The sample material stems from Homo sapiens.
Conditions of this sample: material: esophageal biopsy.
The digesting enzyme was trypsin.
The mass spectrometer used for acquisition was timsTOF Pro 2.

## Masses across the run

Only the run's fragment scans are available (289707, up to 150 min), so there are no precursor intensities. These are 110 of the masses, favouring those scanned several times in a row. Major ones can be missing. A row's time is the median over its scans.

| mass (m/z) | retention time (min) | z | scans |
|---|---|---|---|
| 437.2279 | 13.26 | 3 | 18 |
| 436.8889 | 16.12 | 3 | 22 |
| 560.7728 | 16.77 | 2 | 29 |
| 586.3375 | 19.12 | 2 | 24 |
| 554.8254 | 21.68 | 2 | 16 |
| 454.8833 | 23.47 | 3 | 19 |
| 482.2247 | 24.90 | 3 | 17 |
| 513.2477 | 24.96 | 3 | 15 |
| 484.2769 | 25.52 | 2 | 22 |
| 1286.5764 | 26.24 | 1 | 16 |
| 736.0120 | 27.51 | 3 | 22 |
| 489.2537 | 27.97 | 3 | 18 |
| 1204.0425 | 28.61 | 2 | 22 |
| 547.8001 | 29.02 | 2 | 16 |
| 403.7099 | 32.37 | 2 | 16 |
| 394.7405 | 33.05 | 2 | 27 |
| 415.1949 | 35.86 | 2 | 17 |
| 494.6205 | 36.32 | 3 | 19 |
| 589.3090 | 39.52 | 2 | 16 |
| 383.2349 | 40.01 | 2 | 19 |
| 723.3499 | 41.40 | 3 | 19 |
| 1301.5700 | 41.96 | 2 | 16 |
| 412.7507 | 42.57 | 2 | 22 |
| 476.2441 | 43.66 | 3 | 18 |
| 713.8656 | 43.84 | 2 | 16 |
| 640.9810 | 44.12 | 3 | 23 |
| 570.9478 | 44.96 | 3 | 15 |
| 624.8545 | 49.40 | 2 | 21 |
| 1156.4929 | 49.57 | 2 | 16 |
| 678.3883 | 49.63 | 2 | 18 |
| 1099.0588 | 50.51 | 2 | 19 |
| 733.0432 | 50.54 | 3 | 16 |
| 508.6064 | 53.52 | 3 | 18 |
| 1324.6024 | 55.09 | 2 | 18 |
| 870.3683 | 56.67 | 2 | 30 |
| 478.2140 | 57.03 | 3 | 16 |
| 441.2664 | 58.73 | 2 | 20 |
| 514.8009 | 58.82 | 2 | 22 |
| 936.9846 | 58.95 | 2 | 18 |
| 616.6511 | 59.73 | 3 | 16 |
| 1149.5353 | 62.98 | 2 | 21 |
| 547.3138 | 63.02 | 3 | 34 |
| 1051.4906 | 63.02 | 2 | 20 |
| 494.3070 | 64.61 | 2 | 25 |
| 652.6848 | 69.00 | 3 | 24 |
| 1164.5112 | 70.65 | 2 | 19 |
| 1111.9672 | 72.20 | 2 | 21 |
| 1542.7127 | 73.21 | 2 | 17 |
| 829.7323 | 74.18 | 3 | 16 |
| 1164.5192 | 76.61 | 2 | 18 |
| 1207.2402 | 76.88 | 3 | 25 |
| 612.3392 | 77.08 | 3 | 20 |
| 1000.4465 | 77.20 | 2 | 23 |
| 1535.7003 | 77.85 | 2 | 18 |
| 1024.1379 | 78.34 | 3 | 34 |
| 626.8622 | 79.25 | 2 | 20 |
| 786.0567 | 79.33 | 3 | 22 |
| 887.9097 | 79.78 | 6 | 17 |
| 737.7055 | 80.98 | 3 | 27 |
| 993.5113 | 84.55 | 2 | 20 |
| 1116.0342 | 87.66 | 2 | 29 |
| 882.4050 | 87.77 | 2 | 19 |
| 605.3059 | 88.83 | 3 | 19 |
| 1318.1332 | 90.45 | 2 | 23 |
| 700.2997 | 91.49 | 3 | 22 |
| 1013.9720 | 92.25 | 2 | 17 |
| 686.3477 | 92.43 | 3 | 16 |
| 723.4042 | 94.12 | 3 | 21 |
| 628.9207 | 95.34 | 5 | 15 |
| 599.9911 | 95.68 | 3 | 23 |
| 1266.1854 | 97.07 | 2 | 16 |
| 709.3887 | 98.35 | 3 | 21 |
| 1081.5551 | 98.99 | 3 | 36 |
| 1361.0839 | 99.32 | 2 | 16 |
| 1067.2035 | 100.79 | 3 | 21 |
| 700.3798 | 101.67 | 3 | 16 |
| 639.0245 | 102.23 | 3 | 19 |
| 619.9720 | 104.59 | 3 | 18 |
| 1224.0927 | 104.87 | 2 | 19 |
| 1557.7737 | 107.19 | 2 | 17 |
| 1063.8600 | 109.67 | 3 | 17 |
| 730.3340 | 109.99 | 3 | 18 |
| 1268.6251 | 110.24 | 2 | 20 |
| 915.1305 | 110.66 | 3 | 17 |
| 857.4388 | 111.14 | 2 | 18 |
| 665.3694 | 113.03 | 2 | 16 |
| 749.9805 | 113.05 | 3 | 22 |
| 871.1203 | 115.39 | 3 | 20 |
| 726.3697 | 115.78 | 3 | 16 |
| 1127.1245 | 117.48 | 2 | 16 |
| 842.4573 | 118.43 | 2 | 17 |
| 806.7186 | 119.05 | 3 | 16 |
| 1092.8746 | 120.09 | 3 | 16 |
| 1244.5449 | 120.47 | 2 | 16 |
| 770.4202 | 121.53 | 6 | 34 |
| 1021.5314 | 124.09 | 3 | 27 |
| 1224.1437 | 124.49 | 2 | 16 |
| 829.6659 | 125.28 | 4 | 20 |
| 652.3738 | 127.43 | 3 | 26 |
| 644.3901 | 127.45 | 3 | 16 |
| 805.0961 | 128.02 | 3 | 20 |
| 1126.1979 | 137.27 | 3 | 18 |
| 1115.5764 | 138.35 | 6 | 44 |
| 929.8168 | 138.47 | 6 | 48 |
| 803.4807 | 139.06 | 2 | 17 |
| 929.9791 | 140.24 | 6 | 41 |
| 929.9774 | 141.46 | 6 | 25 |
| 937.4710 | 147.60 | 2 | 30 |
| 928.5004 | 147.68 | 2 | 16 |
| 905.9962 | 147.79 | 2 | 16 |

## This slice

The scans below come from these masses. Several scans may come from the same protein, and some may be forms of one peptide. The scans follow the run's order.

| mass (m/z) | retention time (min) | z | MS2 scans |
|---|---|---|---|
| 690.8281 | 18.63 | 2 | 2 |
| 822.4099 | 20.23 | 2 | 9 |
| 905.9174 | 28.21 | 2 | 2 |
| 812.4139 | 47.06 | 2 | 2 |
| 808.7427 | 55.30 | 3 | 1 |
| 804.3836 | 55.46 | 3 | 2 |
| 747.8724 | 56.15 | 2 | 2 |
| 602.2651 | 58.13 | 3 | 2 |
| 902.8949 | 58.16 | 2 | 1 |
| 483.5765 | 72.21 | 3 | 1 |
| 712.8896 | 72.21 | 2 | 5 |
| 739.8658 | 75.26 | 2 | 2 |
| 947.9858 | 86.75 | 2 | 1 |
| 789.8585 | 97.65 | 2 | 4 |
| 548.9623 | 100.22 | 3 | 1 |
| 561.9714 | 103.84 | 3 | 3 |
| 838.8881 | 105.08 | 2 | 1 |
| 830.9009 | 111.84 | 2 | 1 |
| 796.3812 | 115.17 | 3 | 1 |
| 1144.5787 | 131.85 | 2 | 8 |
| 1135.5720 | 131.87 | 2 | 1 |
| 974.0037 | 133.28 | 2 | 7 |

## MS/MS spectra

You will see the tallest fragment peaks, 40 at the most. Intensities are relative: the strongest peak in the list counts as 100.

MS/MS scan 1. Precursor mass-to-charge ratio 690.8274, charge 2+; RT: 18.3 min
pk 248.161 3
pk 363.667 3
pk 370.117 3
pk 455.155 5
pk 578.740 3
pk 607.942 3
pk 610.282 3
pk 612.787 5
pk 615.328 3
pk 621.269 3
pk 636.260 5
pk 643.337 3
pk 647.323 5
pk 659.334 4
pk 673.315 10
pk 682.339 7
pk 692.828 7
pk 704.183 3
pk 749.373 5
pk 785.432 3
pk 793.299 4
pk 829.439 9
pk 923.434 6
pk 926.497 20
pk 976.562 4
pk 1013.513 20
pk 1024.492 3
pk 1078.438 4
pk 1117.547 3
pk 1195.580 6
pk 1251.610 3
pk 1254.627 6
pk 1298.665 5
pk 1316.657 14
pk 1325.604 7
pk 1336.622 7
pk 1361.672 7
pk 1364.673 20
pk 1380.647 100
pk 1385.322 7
Marked peaks:
829.439	y8
926.497	y9 +P
455.155	b4
1078.438	b11
Shortlist:
#1 YGM(+15.99)SPPGSVADKR: 90%
Source protein: Large ribosomal subunit protein uL24m (MRPL24, Q96A35)

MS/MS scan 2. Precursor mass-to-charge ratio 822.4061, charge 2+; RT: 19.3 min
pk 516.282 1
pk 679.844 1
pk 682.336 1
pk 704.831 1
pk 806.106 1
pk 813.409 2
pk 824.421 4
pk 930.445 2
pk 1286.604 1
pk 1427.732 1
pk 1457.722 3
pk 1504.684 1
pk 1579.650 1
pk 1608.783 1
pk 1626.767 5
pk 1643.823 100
Marked peaks:
930.445	y8
1286.604	b12
813.409	precursor-H2O++
1643.823	precursor
Shortlist:
#1 KSAVEAQNEVTENPK: 60%
Source protein: Leucine-rich repeat flightless-interacting protein 1 (LRRFIP1, Q32MZ4), if the peptide is right

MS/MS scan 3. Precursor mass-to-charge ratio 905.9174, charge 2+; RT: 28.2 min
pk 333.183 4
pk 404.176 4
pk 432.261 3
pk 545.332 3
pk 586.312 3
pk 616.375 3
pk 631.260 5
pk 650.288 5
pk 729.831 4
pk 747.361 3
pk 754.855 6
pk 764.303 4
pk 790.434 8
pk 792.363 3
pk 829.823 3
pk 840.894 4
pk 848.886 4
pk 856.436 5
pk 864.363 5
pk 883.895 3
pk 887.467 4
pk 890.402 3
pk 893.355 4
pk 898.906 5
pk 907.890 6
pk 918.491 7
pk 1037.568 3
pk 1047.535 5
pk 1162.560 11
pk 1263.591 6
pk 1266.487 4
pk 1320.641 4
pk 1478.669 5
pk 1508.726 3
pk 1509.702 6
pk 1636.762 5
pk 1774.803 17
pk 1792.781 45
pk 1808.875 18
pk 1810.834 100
Marked peaks:
333.183	y3 +SAR
432.261	y4 +V
545.332	y5 +I
616.375	y6 +A
790.434	y8 +SS
918.491	y9 +Q
1047.535	y10 +E
1162.560	y11 +N(+0.98)
1320.641	y13 +GT
1508.726	y15 +TS
754.855	y15++
404.176	b4
764.303	b8
893.355	b9 +E
1266.487	b13
1478.669	b15 +IV
1636.762	b17 +SA
631.260	b7-H2O
1810.834	precursor
Shortlist:
#1 SSQTSGTN(+0.98)EQSSAIVSAR: 99%
Source protein: General vesicular transport factor p115 (USO1, O60763)

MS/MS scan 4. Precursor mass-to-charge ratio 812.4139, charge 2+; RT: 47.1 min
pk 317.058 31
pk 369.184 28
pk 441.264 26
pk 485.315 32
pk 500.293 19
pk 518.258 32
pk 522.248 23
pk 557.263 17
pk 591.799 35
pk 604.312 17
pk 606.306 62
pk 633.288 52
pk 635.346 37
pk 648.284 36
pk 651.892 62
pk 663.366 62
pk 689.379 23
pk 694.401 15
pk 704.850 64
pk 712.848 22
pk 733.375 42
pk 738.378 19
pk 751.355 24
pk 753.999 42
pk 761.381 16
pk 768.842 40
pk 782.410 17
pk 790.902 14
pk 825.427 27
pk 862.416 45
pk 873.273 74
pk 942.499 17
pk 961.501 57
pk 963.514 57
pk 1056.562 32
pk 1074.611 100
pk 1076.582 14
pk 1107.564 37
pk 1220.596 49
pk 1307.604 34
Marked peaks:
518.258	y4
633.288	y5 +D
761.381	y6 +K
862.416	y7 +T
961.501	y8 +V
733.375	y12++
1220.596	b11
1056.562	y9-H2O
441.264	internal DILV
Shortlist:
#1 GTYDILVTKDNQTR: 99%
Source protein: cAMP-dependent protein kinase type II-alpha regulatory subunit (PRKAR2A, P13861)

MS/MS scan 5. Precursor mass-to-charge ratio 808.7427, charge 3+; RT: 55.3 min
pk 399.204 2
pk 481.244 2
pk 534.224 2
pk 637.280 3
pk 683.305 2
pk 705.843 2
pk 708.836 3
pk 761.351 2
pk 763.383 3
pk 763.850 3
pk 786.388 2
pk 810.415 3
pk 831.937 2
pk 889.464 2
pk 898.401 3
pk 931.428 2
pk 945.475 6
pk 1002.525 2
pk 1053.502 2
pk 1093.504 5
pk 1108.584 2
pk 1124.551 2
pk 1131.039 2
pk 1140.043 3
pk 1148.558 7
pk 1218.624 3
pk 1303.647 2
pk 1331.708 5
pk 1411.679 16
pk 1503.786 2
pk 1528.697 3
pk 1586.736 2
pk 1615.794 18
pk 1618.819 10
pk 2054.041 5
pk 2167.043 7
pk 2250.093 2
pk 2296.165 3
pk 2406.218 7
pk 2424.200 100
Marked peaks:
889.464	y7
1218.624	y10 +SEI
1331.708	y11 +L
2167.043	y18
1148.558	y19++ +E
1093.504	b9
1140.043	y19-NH3++
481.244	b8-NH3++
1131.039	b19-NH3++
2424.200	precursor
Shortlist:
#1 KELTYQNTDLSEIKEEEQVK: 90%
Source protein: Leucine-rich repeat flightless-interacting protein 1 (LRRFIP1, Q32MZ4)

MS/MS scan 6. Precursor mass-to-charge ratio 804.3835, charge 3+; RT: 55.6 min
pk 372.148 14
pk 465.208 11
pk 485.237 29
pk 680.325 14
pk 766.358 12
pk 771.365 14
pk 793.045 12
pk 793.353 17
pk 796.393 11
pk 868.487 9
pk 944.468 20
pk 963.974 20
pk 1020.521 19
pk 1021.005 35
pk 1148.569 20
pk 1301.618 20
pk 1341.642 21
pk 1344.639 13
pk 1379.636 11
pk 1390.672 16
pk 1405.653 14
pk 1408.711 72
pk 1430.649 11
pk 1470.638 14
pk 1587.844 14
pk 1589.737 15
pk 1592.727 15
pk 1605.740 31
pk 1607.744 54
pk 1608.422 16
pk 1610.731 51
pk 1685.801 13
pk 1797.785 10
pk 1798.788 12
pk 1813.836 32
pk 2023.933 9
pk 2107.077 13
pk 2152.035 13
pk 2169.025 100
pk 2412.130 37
Marked peaks:
1685.801	y14
1813.836	y15 +Q
963.974	y16++ +L
1020.521	y17++ +L
2169.025	y18 +E
372.148	b3 +NQE
485.237	b4 +L
2152.035	y18-NH3
796.393	b7-NH3
Shortlist:
#1 NQELLQSQLTEKDSM(+15.99)IENM(+15.99)K: 90%
Source protein: General vesicular transport factor p115 (USO1, O60763)

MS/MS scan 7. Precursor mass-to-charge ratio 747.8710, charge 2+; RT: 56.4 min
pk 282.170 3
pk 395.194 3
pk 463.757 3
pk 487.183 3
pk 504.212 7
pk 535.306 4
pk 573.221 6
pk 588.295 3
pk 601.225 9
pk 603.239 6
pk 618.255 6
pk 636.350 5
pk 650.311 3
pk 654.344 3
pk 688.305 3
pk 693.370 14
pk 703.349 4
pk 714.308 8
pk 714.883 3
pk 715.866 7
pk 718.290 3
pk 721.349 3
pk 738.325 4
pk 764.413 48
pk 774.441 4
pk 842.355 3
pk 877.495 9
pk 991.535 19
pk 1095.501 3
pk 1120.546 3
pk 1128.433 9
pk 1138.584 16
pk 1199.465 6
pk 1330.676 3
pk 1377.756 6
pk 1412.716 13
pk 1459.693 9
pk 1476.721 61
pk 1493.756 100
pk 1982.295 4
Marked peaks:
535.306	y5
636.350	y6 +T
693.370	y7 +G
764.413	y8 +A
877.495	y9 +I
991.535	y10 +N
1138.584	y11 +M(+15.99)
504.212	b4
618.255	b5 +N
1120.546	y11-H2O
487.183	b4-NH3
601.225	b5-NH3
714.308	b6-NH3
842.355	b8-NH3
Shortlist:
#1 QDLM(+15.99)NIAGTTLSSK: 99%
Source protein: T-complex protein 1 subunit beta (CCT2, P78371)

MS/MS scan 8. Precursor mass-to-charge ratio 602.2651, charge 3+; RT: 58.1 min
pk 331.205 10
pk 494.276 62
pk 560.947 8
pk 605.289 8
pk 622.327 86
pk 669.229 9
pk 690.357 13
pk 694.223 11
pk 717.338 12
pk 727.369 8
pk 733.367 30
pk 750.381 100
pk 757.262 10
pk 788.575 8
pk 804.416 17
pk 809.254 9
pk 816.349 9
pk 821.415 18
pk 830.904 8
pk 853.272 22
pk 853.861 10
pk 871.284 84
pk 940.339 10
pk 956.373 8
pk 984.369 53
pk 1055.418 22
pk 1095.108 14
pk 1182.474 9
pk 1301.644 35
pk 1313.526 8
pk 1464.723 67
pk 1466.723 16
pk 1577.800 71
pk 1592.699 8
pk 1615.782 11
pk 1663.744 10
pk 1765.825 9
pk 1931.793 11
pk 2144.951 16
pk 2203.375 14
Marked peaks:
331.205	y3 +GVR
494.276	y4 +Y
622.327	y5 +Q
750.381	y6 +Q
821.415	y7 +A
669.229	b6
871.284	b8 +SD
984.369	b9 +L
1055.418	b10 +A
605.289	y5-NH3
733.367	y6-NH3
853.272	b8-H2O
956.373	a9
Shortlist:
#1 VDATEESDLAQQYGVR plus an aluminium ion in place of three protons (+23.958 Da), site not determined: 40%
Source protein: Protein disulfide-isomerase (P4HB, P07237), if the peptide is right

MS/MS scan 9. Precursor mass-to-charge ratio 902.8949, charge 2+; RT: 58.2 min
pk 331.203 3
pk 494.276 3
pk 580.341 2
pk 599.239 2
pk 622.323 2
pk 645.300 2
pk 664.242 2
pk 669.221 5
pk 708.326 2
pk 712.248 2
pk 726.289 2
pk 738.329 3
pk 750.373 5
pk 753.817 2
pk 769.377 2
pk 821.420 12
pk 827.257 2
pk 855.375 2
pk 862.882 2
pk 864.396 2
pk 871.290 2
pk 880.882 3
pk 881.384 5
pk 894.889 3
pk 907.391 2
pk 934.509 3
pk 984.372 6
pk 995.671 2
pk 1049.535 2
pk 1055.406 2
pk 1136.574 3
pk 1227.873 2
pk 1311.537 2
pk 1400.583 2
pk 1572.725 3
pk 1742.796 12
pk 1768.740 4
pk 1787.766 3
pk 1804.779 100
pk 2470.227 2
Marked peaks:
331.203	y3 +GVR
494.276	y4 +Y
622.323	y5 +Q
821.420	y7 +AQ
934.509	y8 +L
1049.535	y9 +D
1136.574	y10 +S
669.221	b6
871.290	b8 +SD
984.372	b9 +L
1055.406	b10 +A
1311.537	b12 +QQ
1804.779	precursor
Shortlist:
#1 VDATEESDLAQQYGVR and an aluminium ion in place of three protons (+23.958 Da), position not fixed by the fragments: 90%
Source protein: Protein disulfide-isomerase (P4HB, P07237)

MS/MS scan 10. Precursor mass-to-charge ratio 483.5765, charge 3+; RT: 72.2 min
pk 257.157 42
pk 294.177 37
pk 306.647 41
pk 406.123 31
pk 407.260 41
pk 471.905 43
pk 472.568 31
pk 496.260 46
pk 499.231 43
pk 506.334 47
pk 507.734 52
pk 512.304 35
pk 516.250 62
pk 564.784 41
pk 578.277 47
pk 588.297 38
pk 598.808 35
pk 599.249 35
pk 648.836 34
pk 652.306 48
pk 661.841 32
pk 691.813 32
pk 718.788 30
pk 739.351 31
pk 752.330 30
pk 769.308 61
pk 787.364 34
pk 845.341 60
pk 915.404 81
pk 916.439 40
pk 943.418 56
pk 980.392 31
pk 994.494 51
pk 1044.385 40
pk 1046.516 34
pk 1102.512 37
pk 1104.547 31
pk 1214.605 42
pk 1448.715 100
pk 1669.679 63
Marked peaks:
294.177	y2 +FK
407.260	y3 +L
578.277	b10++
1448.715	precursor
Shortlist:
#1 YQLDKDGVVLFK with an aluminium ion in place of three protons (+23.958 Da) (unlocalised): 30%
Source protein: Protein disulfide-isomerase (P4HB, P07237), if the peptide is right

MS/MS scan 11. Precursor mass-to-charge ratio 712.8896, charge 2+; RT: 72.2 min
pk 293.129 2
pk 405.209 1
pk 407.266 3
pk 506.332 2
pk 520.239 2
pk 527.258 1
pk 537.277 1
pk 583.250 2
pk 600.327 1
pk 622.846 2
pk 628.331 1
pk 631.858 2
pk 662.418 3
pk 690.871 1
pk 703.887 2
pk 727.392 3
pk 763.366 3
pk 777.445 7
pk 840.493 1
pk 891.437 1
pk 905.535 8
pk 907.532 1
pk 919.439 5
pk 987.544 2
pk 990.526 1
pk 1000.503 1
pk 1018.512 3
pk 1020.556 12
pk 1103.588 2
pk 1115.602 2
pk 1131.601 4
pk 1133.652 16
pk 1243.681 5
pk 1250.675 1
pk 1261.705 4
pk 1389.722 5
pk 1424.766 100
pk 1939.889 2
Marked peaks:
407.266	y3 +LFK
506.332	y4 +V
662.418	y6 +GV
777.445	y7 +D
905.535	y8 +K
1020.556	y9 +D
1133.652	y10 +L
1261.705	y11 +Q
405.209	b3 +YQL
520.239	b4 +D
763.366	b6 +KD
919.439	b8 +GV
1018.512	b9 +V
1131.601	b10 +L
1243.681	y11-H2O
622.846	y11-NH3++
1000.503	b9-H2O
703.887	precursor-H2O++
1424.766	precursor
Shortlist:
#1 YQLDKDGVVLFK: 99%
Source protein: Protein disulfide-isomerase (P4HB, P07237)

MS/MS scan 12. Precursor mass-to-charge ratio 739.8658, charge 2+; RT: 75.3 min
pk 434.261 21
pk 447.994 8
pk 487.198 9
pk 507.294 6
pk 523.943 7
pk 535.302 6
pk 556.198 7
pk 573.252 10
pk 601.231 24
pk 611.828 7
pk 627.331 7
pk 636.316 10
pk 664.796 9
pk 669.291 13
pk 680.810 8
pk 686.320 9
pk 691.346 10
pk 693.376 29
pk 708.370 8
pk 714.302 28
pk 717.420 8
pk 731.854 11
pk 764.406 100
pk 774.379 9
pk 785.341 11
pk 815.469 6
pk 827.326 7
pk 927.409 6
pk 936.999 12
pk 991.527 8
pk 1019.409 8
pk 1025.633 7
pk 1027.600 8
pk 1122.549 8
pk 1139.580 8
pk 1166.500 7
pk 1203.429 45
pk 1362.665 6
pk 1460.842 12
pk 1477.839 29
Compared with scan 7, the neutral mass is about 16.01 Da lighter. Recurring here: scan 7's y5, y7, y8 and y10. Moved by the same mass: that scan's y11 to 1122.549.
Marked peaks:
434.261	y4
535.302	y5 +T
693.376	y7 +GT
764.406	y8 +A
991.527	y10 +NI
1122.549	y11 +M
927.409	b9-NH3
Shortlist:
#1 QDLMNIAGTTLSSK: 90%
Source protein: T-complex protein 1 subunit beta (CCT2, P78371)

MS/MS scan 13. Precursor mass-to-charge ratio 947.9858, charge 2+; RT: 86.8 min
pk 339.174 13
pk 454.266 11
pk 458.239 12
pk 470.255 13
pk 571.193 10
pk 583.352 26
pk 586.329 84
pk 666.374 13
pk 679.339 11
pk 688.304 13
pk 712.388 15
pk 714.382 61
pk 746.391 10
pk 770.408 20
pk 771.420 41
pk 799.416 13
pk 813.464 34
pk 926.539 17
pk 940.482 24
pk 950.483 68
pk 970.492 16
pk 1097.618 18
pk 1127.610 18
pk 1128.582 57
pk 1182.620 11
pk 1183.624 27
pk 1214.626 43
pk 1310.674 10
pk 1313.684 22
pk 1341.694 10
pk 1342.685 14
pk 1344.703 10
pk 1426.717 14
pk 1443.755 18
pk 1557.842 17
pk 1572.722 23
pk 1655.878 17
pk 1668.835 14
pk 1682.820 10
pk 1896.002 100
Marked peaks: none made
Shortlist: no reliable match

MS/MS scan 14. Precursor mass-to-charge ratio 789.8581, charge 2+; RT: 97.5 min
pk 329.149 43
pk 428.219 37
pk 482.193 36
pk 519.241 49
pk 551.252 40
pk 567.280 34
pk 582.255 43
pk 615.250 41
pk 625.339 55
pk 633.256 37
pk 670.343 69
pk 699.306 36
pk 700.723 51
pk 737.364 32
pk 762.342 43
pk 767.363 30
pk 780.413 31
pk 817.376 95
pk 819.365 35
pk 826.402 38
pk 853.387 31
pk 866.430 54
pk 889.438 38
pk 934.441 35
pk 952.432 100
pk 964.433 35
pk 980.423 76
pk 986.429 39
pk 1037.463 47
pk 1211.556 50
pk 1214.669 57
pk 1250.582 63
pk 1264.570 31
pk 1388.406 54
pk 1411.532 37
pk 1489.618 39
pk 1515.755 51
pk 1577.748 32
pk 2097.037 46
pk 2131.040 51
Marked peaks:
329.149	y2 +YF
762.342	y6
428.219	b4
670.343	b6 +LE
817.376	b7 +M(+15.99)
980.423	b8 +Y
1037.463	b9 +G
1250.582	b11 +VN
582.255	y5-NH3
Shortlist:
#1 IAQDLEM(+15.99)YGVNYF: 99%
Source protein: Moesin (MSN, P26038) (or a close relative)

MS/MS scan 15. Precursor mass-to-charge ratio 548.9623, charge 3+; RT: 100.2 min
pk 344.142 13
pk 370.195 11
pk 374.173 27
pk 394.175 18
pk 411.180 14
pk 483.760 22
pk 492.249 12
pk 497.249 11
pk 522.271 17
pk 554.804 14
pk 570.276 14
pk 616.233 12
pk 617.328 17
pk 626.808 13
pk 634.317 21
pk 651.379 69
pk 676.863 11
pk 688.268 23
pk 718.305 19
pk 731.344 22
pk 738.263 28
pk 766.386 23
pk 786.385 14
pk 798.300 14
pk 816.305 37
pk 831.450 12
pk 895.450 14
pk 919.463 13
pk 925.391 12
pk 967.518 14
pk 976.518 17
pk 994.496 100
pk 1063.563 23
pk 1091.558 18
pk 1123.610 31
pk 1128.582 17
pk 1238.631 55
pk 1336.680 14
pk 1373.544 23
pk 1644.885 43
Marked peaks:
651.379	y5
1123.610	y9
394.175	b4
522.271	b5 +K
766.386	b7 +PF
895.450	b8 +E
994.496	b9 +V
1091.558	b10 +P
1238.631	b11 +F
976.518	b9-H2O
1063.563	a10
Shortlist:
#1 HANAKPFEVPFLKF: 90%
Source protein: ADP-sugar pyrophosphatase (NUDT5, Q9UKK9)

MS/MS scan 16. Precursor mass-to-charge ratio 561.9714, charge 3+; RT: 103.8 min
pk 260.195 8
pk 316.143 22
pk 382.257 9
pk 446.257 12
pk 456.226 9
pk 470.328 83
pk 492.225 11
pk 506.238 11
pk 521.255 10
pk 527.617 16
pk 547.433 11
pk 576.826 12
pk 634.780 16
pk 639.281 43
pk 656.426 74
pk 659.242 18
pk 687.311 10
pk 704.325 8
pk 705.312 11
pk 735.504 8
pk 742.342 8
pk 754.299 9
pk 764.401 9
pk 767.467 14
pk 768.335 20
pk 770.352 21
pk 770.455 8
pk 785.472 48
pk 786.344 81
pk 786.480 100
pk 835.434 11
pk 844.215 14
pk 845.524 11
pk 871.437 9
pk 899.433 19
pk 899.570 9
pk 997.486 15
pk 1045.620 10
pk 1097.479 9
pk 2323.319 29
Marked peaks:
260.195	y2 +LK
470.328	y4 +PL
656.426	y6 +SV
785.472	y7 +E
1045.620	y9 +FI
639.281	b5
786.344	b6 +F
899.433	b7 +I
767.467	y7-H2O
768.335	b6-H2O
835.434	b7-CH4SO
1097.479	b9-H2O
871.437	a7
Shortlist:
#1 KM(+15.99)FESFIESVPLLK: 90%
Source protein: cAMP-dependent protein kinase type II-alpha regulatory subunit (PRKAR2A, P13861)

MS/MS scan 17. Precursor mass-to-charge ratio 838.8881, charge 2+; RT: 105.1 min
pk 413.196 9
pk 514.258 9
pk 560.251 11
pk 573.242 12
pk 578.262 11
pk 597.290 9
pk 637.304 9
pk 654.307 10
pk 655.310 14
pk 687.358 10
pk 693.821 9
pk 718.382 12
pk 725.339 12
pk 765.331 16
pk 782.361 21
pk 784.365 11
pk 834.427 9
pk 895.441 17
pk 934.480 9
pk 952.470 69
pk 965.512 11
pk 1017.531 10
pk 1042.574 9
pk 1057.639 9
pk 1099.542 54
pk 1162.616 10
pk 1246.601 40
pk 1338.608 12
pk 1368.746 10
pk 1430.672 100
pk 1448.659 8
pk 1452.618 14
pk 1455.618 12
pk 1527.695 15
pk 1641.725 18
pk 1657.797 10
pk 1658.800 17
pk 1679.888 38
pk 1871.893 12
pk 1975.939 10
Marked peaks:
654.307	y5
952.470	y8 +GLQ
1099.542	y9 +F
1246.601	y10 +F
1448.659	y11 +W(+15.99)
578.262	b4
725.339	b5 +F
782.361	b6 +G
895.441	b7 +L
765.331	y6-NH3
934.480	y8-H2O
1430.672	y11-H2O
560.251	b4-H2O
Shortlist:
#1 EVW(+15.99)FFGLQYQDTK: 85%
Source protein: Moesin (MSN, P26038)

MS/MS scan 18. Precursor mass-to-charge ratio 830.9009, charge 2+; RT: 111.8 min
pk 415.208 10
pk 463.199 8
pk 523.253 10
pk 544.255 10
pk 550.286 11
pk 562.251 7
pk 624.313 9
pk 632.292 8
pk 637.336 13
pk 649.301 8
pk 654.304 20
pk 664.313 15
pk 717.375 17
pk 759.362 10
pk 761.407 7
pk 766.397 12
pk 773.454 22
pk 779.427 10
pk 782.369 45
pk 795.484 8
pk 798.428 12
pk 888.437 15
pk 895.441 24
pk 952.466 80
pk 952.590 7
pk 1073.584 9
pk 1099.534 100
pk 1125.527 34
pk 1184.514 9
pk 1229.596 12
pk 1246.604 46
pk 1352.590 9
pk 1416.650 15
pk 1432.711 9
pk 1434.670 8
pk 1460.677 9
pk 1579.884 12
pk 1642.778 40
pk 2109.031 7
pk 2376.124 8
Relative to scan 17, the neutral mass is about 15.97 Da lighter. Recurring here: that scan's y5, y8, y9 and y10. Moved by the same mass: that scan's y11 to 1432.711.
Marked peaks:
654.304	y5
782.369	y6 +Q
895.441	y7 +L
952.466	y8 +G
1099.534	y9 +F
1246.604	y10 +F
1432.711	y11 +W
766.397	y12++ +V
1229.596	y10-NH3
544.255	b4-H2O
Shortlist:
#1 EVWFFGLQYQDTK: 99%
Source protein: Moesin (MSN, P26038)

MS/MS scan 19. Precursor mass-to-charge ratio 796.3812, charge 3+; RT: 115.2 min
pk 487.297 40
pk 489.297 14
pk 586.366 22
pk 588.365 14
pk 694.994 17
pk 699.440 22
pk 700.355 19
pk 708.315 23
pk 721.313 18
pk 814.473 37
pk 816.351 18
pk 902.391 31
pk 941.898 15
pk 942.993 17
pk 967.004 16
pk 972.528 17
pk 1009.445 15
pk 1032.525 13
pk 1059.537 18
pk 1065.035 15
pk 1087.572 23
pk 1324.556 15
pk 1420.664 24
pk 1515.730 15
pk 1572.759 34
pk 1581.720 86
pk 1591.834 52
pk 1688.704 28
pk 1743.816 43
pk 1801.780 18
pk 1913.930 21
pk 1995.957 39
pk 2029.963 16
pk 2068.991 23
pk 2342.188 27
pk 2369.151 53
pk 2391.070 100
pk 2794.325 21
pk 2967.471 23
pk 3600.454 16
Marked peaks:
487.297	y4
586.366	y5 +V
699.440	y6 +L
814.473	y7 +D
972.528	y9 +SA
1087.572	y10 +D
816.351	y15++
2029.963	y19
1009.445	b9
1688.704	b16
1801.780	b17 +L
Shortlist:
#1 M(+15.99)LPTIIADNAGYDSADLVAQLR, carrying an aluminium ion in place of three protons (+23.958 Da) at an undetermined site: 25%
#2 MLP(+15.99)TIIADNAGYDSADLVAQLR and an aluminium ion in place of three protons (+23.958 Da), position not fixed by the fragments: 10%
The fragments leave the site open.
Source protein: T-complex protein 1 subunit beta (CCT2, P78371), if the peptide is right

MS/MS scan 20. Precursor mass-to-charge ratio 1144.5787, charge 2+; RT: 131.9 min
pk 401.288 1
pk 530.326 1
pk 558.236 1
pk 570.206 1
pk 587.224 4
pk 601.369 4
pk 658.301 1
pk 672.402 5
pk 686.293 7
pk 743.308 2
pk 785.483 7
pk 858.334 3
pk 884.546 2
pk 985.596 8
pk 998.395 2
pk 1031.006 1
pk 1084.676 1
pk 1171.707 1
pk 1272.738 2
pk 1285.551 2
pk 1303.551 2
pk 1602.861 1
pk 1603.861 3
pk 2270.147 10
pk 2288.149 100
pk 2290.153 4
Marked peaks:
401.288	y3 +LLR
530.326	y4 +E
601.369	y5 +A
672.402	y6 +A
785.483	y7 +L
884.546	y8 +V
985.596	y9 +T
1084.676	y10 +V
1171.707	y11 +S
1272.738	y12 +T
1602.861	y16
1031.006	y20++
587.224	b5
686.293	b6 +V
743.308	b7 +G
858.334	b8 +D
1303.551	b13
570.206	b5-NH3
998.395	b10-H2O
1285.551	b13-H2O
658.301	a6
2288.149	precursor
1603.861	y16 isotope
Shortlist:
#1 VQDDEVGDGTTSVTVLAAELLR: 99%
Source protein: T-complex protein 1 subunit beta (CCT2, P78371)

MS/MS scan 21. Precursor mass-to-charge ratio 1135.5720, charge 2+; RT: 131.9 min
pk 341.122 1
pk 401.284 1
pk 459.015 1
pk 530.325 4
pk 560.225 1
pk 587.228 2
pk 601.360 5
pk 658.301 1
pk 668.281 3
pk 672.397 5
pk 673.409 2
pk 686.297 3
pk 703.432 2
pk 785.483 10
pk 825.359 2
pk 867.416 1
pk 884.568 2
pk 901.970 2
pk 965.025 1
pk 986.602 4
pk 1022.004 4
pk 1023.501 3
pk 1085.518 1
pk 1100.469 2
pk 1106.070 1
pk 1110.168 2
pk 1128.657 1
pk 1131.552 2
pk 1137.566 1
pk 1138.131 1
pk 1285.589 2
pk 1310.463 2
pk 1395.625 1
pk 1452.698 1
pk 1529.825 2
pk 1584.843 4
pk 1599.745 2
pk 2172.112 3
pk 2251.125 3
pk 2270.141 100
Marked peaks:
401.284	y3 +LLR
530.325	y4 +E
601.360	y5 +A
672.397	y6 +A
785.483	y7 +L
1584.843	y16
1022.004	y20++
587.228	b5
686.297	b6 +V
668.281	b6-H2O
658.301	a6
2270.141	precursor
Shortlist:
#1 VQDDEVGD(-18.01)GTTSVTVLAAELLR: 10%
#2 VQDDEVGDGT(-18.01)TSVTVLAAELLR: 5%
#3 VQDDEVGDGTT(-18.01)SVTVLAAELLR: 5%
#4 VQDDEVGDGTTSVT(-18.01)VLAAELLR: 5%
The fragments leave the site open.
Source protein: T-complex protein 1 subunit beta (CCT2, P78371), if the peptide is right

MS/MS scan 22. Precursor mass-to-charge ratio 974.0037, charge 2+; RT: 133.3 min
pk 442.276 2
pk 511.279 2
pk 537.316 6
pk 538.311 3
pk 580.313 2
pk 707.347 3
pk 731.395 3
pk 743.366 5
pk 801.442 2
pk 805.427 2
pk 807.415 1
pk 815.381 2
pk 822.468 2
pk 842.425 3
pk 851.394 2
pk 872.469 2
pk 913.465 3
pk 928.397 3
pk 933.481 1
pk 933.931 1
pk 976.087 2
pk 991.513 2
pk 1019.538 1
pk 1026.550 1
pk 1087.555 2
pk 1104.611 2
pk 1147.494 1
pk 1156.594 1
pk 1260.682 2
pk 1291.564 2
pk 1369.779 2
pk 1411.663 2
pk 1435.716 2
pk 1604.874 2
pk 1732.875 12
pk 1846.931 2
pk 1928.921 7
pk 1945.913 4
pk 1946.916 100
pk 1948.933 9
Marked peaks:
442.276	y4
743.366	y7 +DGE
842.425	y8 +V
913.465	y9 +A
1026.550	y10 +I
1435.716	y13 +FFD
1732.875	y16 +PTV
1846.931	y17 +N
511.279	b5
805.427	b7 +FF
1087.555	b10-NH3
Shortlist:
#1 VNPTVFFDIAVDGEPLGR as its M+1 isotope: 90%
Source protein: Peptidyl-prolyl cis-trans isomerase A (PPIA, P62937)

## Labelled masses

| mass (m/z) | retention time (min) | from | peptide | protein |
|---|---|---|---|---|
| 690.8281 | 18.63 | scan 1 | YGM(+15.99)SPPGSVADKR | MRPL24 |
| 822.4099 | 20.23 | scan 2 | KSAVEAQNEVTENPK (uncertain) | LRRFIP1, if the peptide is right |
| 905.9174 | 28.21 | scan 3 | SSQTSGTN(+0.98)EQSSAIVSAR | USO1 |
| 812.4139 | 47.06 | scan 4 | GTYDILVTKDNQTR | PRKAR2A |
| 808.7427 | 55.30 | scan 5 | KELTYQNTDLSEIKEEEQVK | LRRFIP1 |
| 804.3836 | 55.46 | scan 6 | NQELLQSQLTEKDSM(+15.99)IENM(+15.99)K | USO1 |
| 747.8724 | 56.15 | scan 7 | QDLM(+15.99)NIAGTTLSSK | CCT2 |
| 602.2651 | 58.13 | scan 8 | VDATEESDLAQQYGVR with an aluminium ion in place of three protons (+23.958 Da) (unlocalised) (only a guess) | P4HB, if the peptide is right |
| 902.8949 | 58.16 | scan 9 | VDATEESDLAQQYGVR and an aluminium ion in place of three protons (+23.958 Da), position not fixed by the fragments | P4HB |
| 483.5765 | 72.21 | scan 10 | YQLDKDGVVLFK and an aluminium ion in place of three protons (+23.958 Da), position not fixed by the fragments (only a guess) | P4HB, if the peptide is right |
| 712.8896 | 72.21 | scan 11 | YQLDKDGVVLFK | P4HB |
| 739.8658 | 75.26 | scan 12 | QDLMNIAGTTLSSK | CCT2 |
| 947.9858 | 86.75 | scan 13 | unknown | - |
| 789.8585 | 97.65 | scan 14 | IAQDLEM(+15.99)YGVNYF | MSN (or a close relative) |
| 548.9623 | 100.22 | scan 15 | HANAKPFEVPFLKF | NUDT5 |
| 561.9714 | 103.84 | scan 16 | KM(+15.99)FESFIESVPLLK | PRKAR2A |
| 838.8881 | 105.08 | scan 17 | EVW(+15.99)FFGLQYQDTK | MSN |
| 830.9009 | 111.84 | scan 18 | EVWFFGLQYQDTK | MSN |
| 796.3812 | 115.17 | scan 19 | M(+15.99)LPTIIADNAGYDSADLVAQLR with an aluminium ion in place of three protons (+23.958 Da); the site is not settled (only a guess) | CCT2, if the peptide is right |
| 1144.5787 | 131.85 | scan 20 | VQDDEVGDGTTSVTVLAAELLR | CCT2 |
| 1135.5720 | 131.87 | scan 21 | VQDDEVGD(-18.01)GTTSVTVLAAELLR (only a guess) | CCT2, if the peptide is right |
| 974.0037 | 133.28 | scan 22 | VNPTVFFDIAVDGEPLGR as its M+1 isotope | PPIA |

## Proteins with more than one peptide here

- Scans 3 and 6: 2 peptides of General vesicular transport factor p115 (USO1, O60763). These scans cover residues 745-782 of its 962 residues.
- Scans 4 and 16: 2 peptides of cAMP-dependent protein kinase type II-alpha regulatory subunit (PRKAR2A, P13861). These scans cover residues 182-195 and 250-263 of its 404 residues.
- Scans 7, 12 and 20: 2 peptides of T-complex protein 1 subunit beta (CCT2, P78371). These scans cover residues 90-111 and 157-170 of its 535 residues. Scans 19 and 21 may belong here too.
- Scans 9 and 11: 2 peptides of Protein disulfide-isomerase (P4HB, P07237). These scans cover residues 82-97 and 196-207 of its 508 residues. Scans 8 and 10 may belong here too.
- Scans 14, 17 and 18: 2 peptides of Moesin (MSN, P26038). These scans cover residues 41-53 and 194-206 of its 577 residues. 1 of the peptides could also come from a close relative.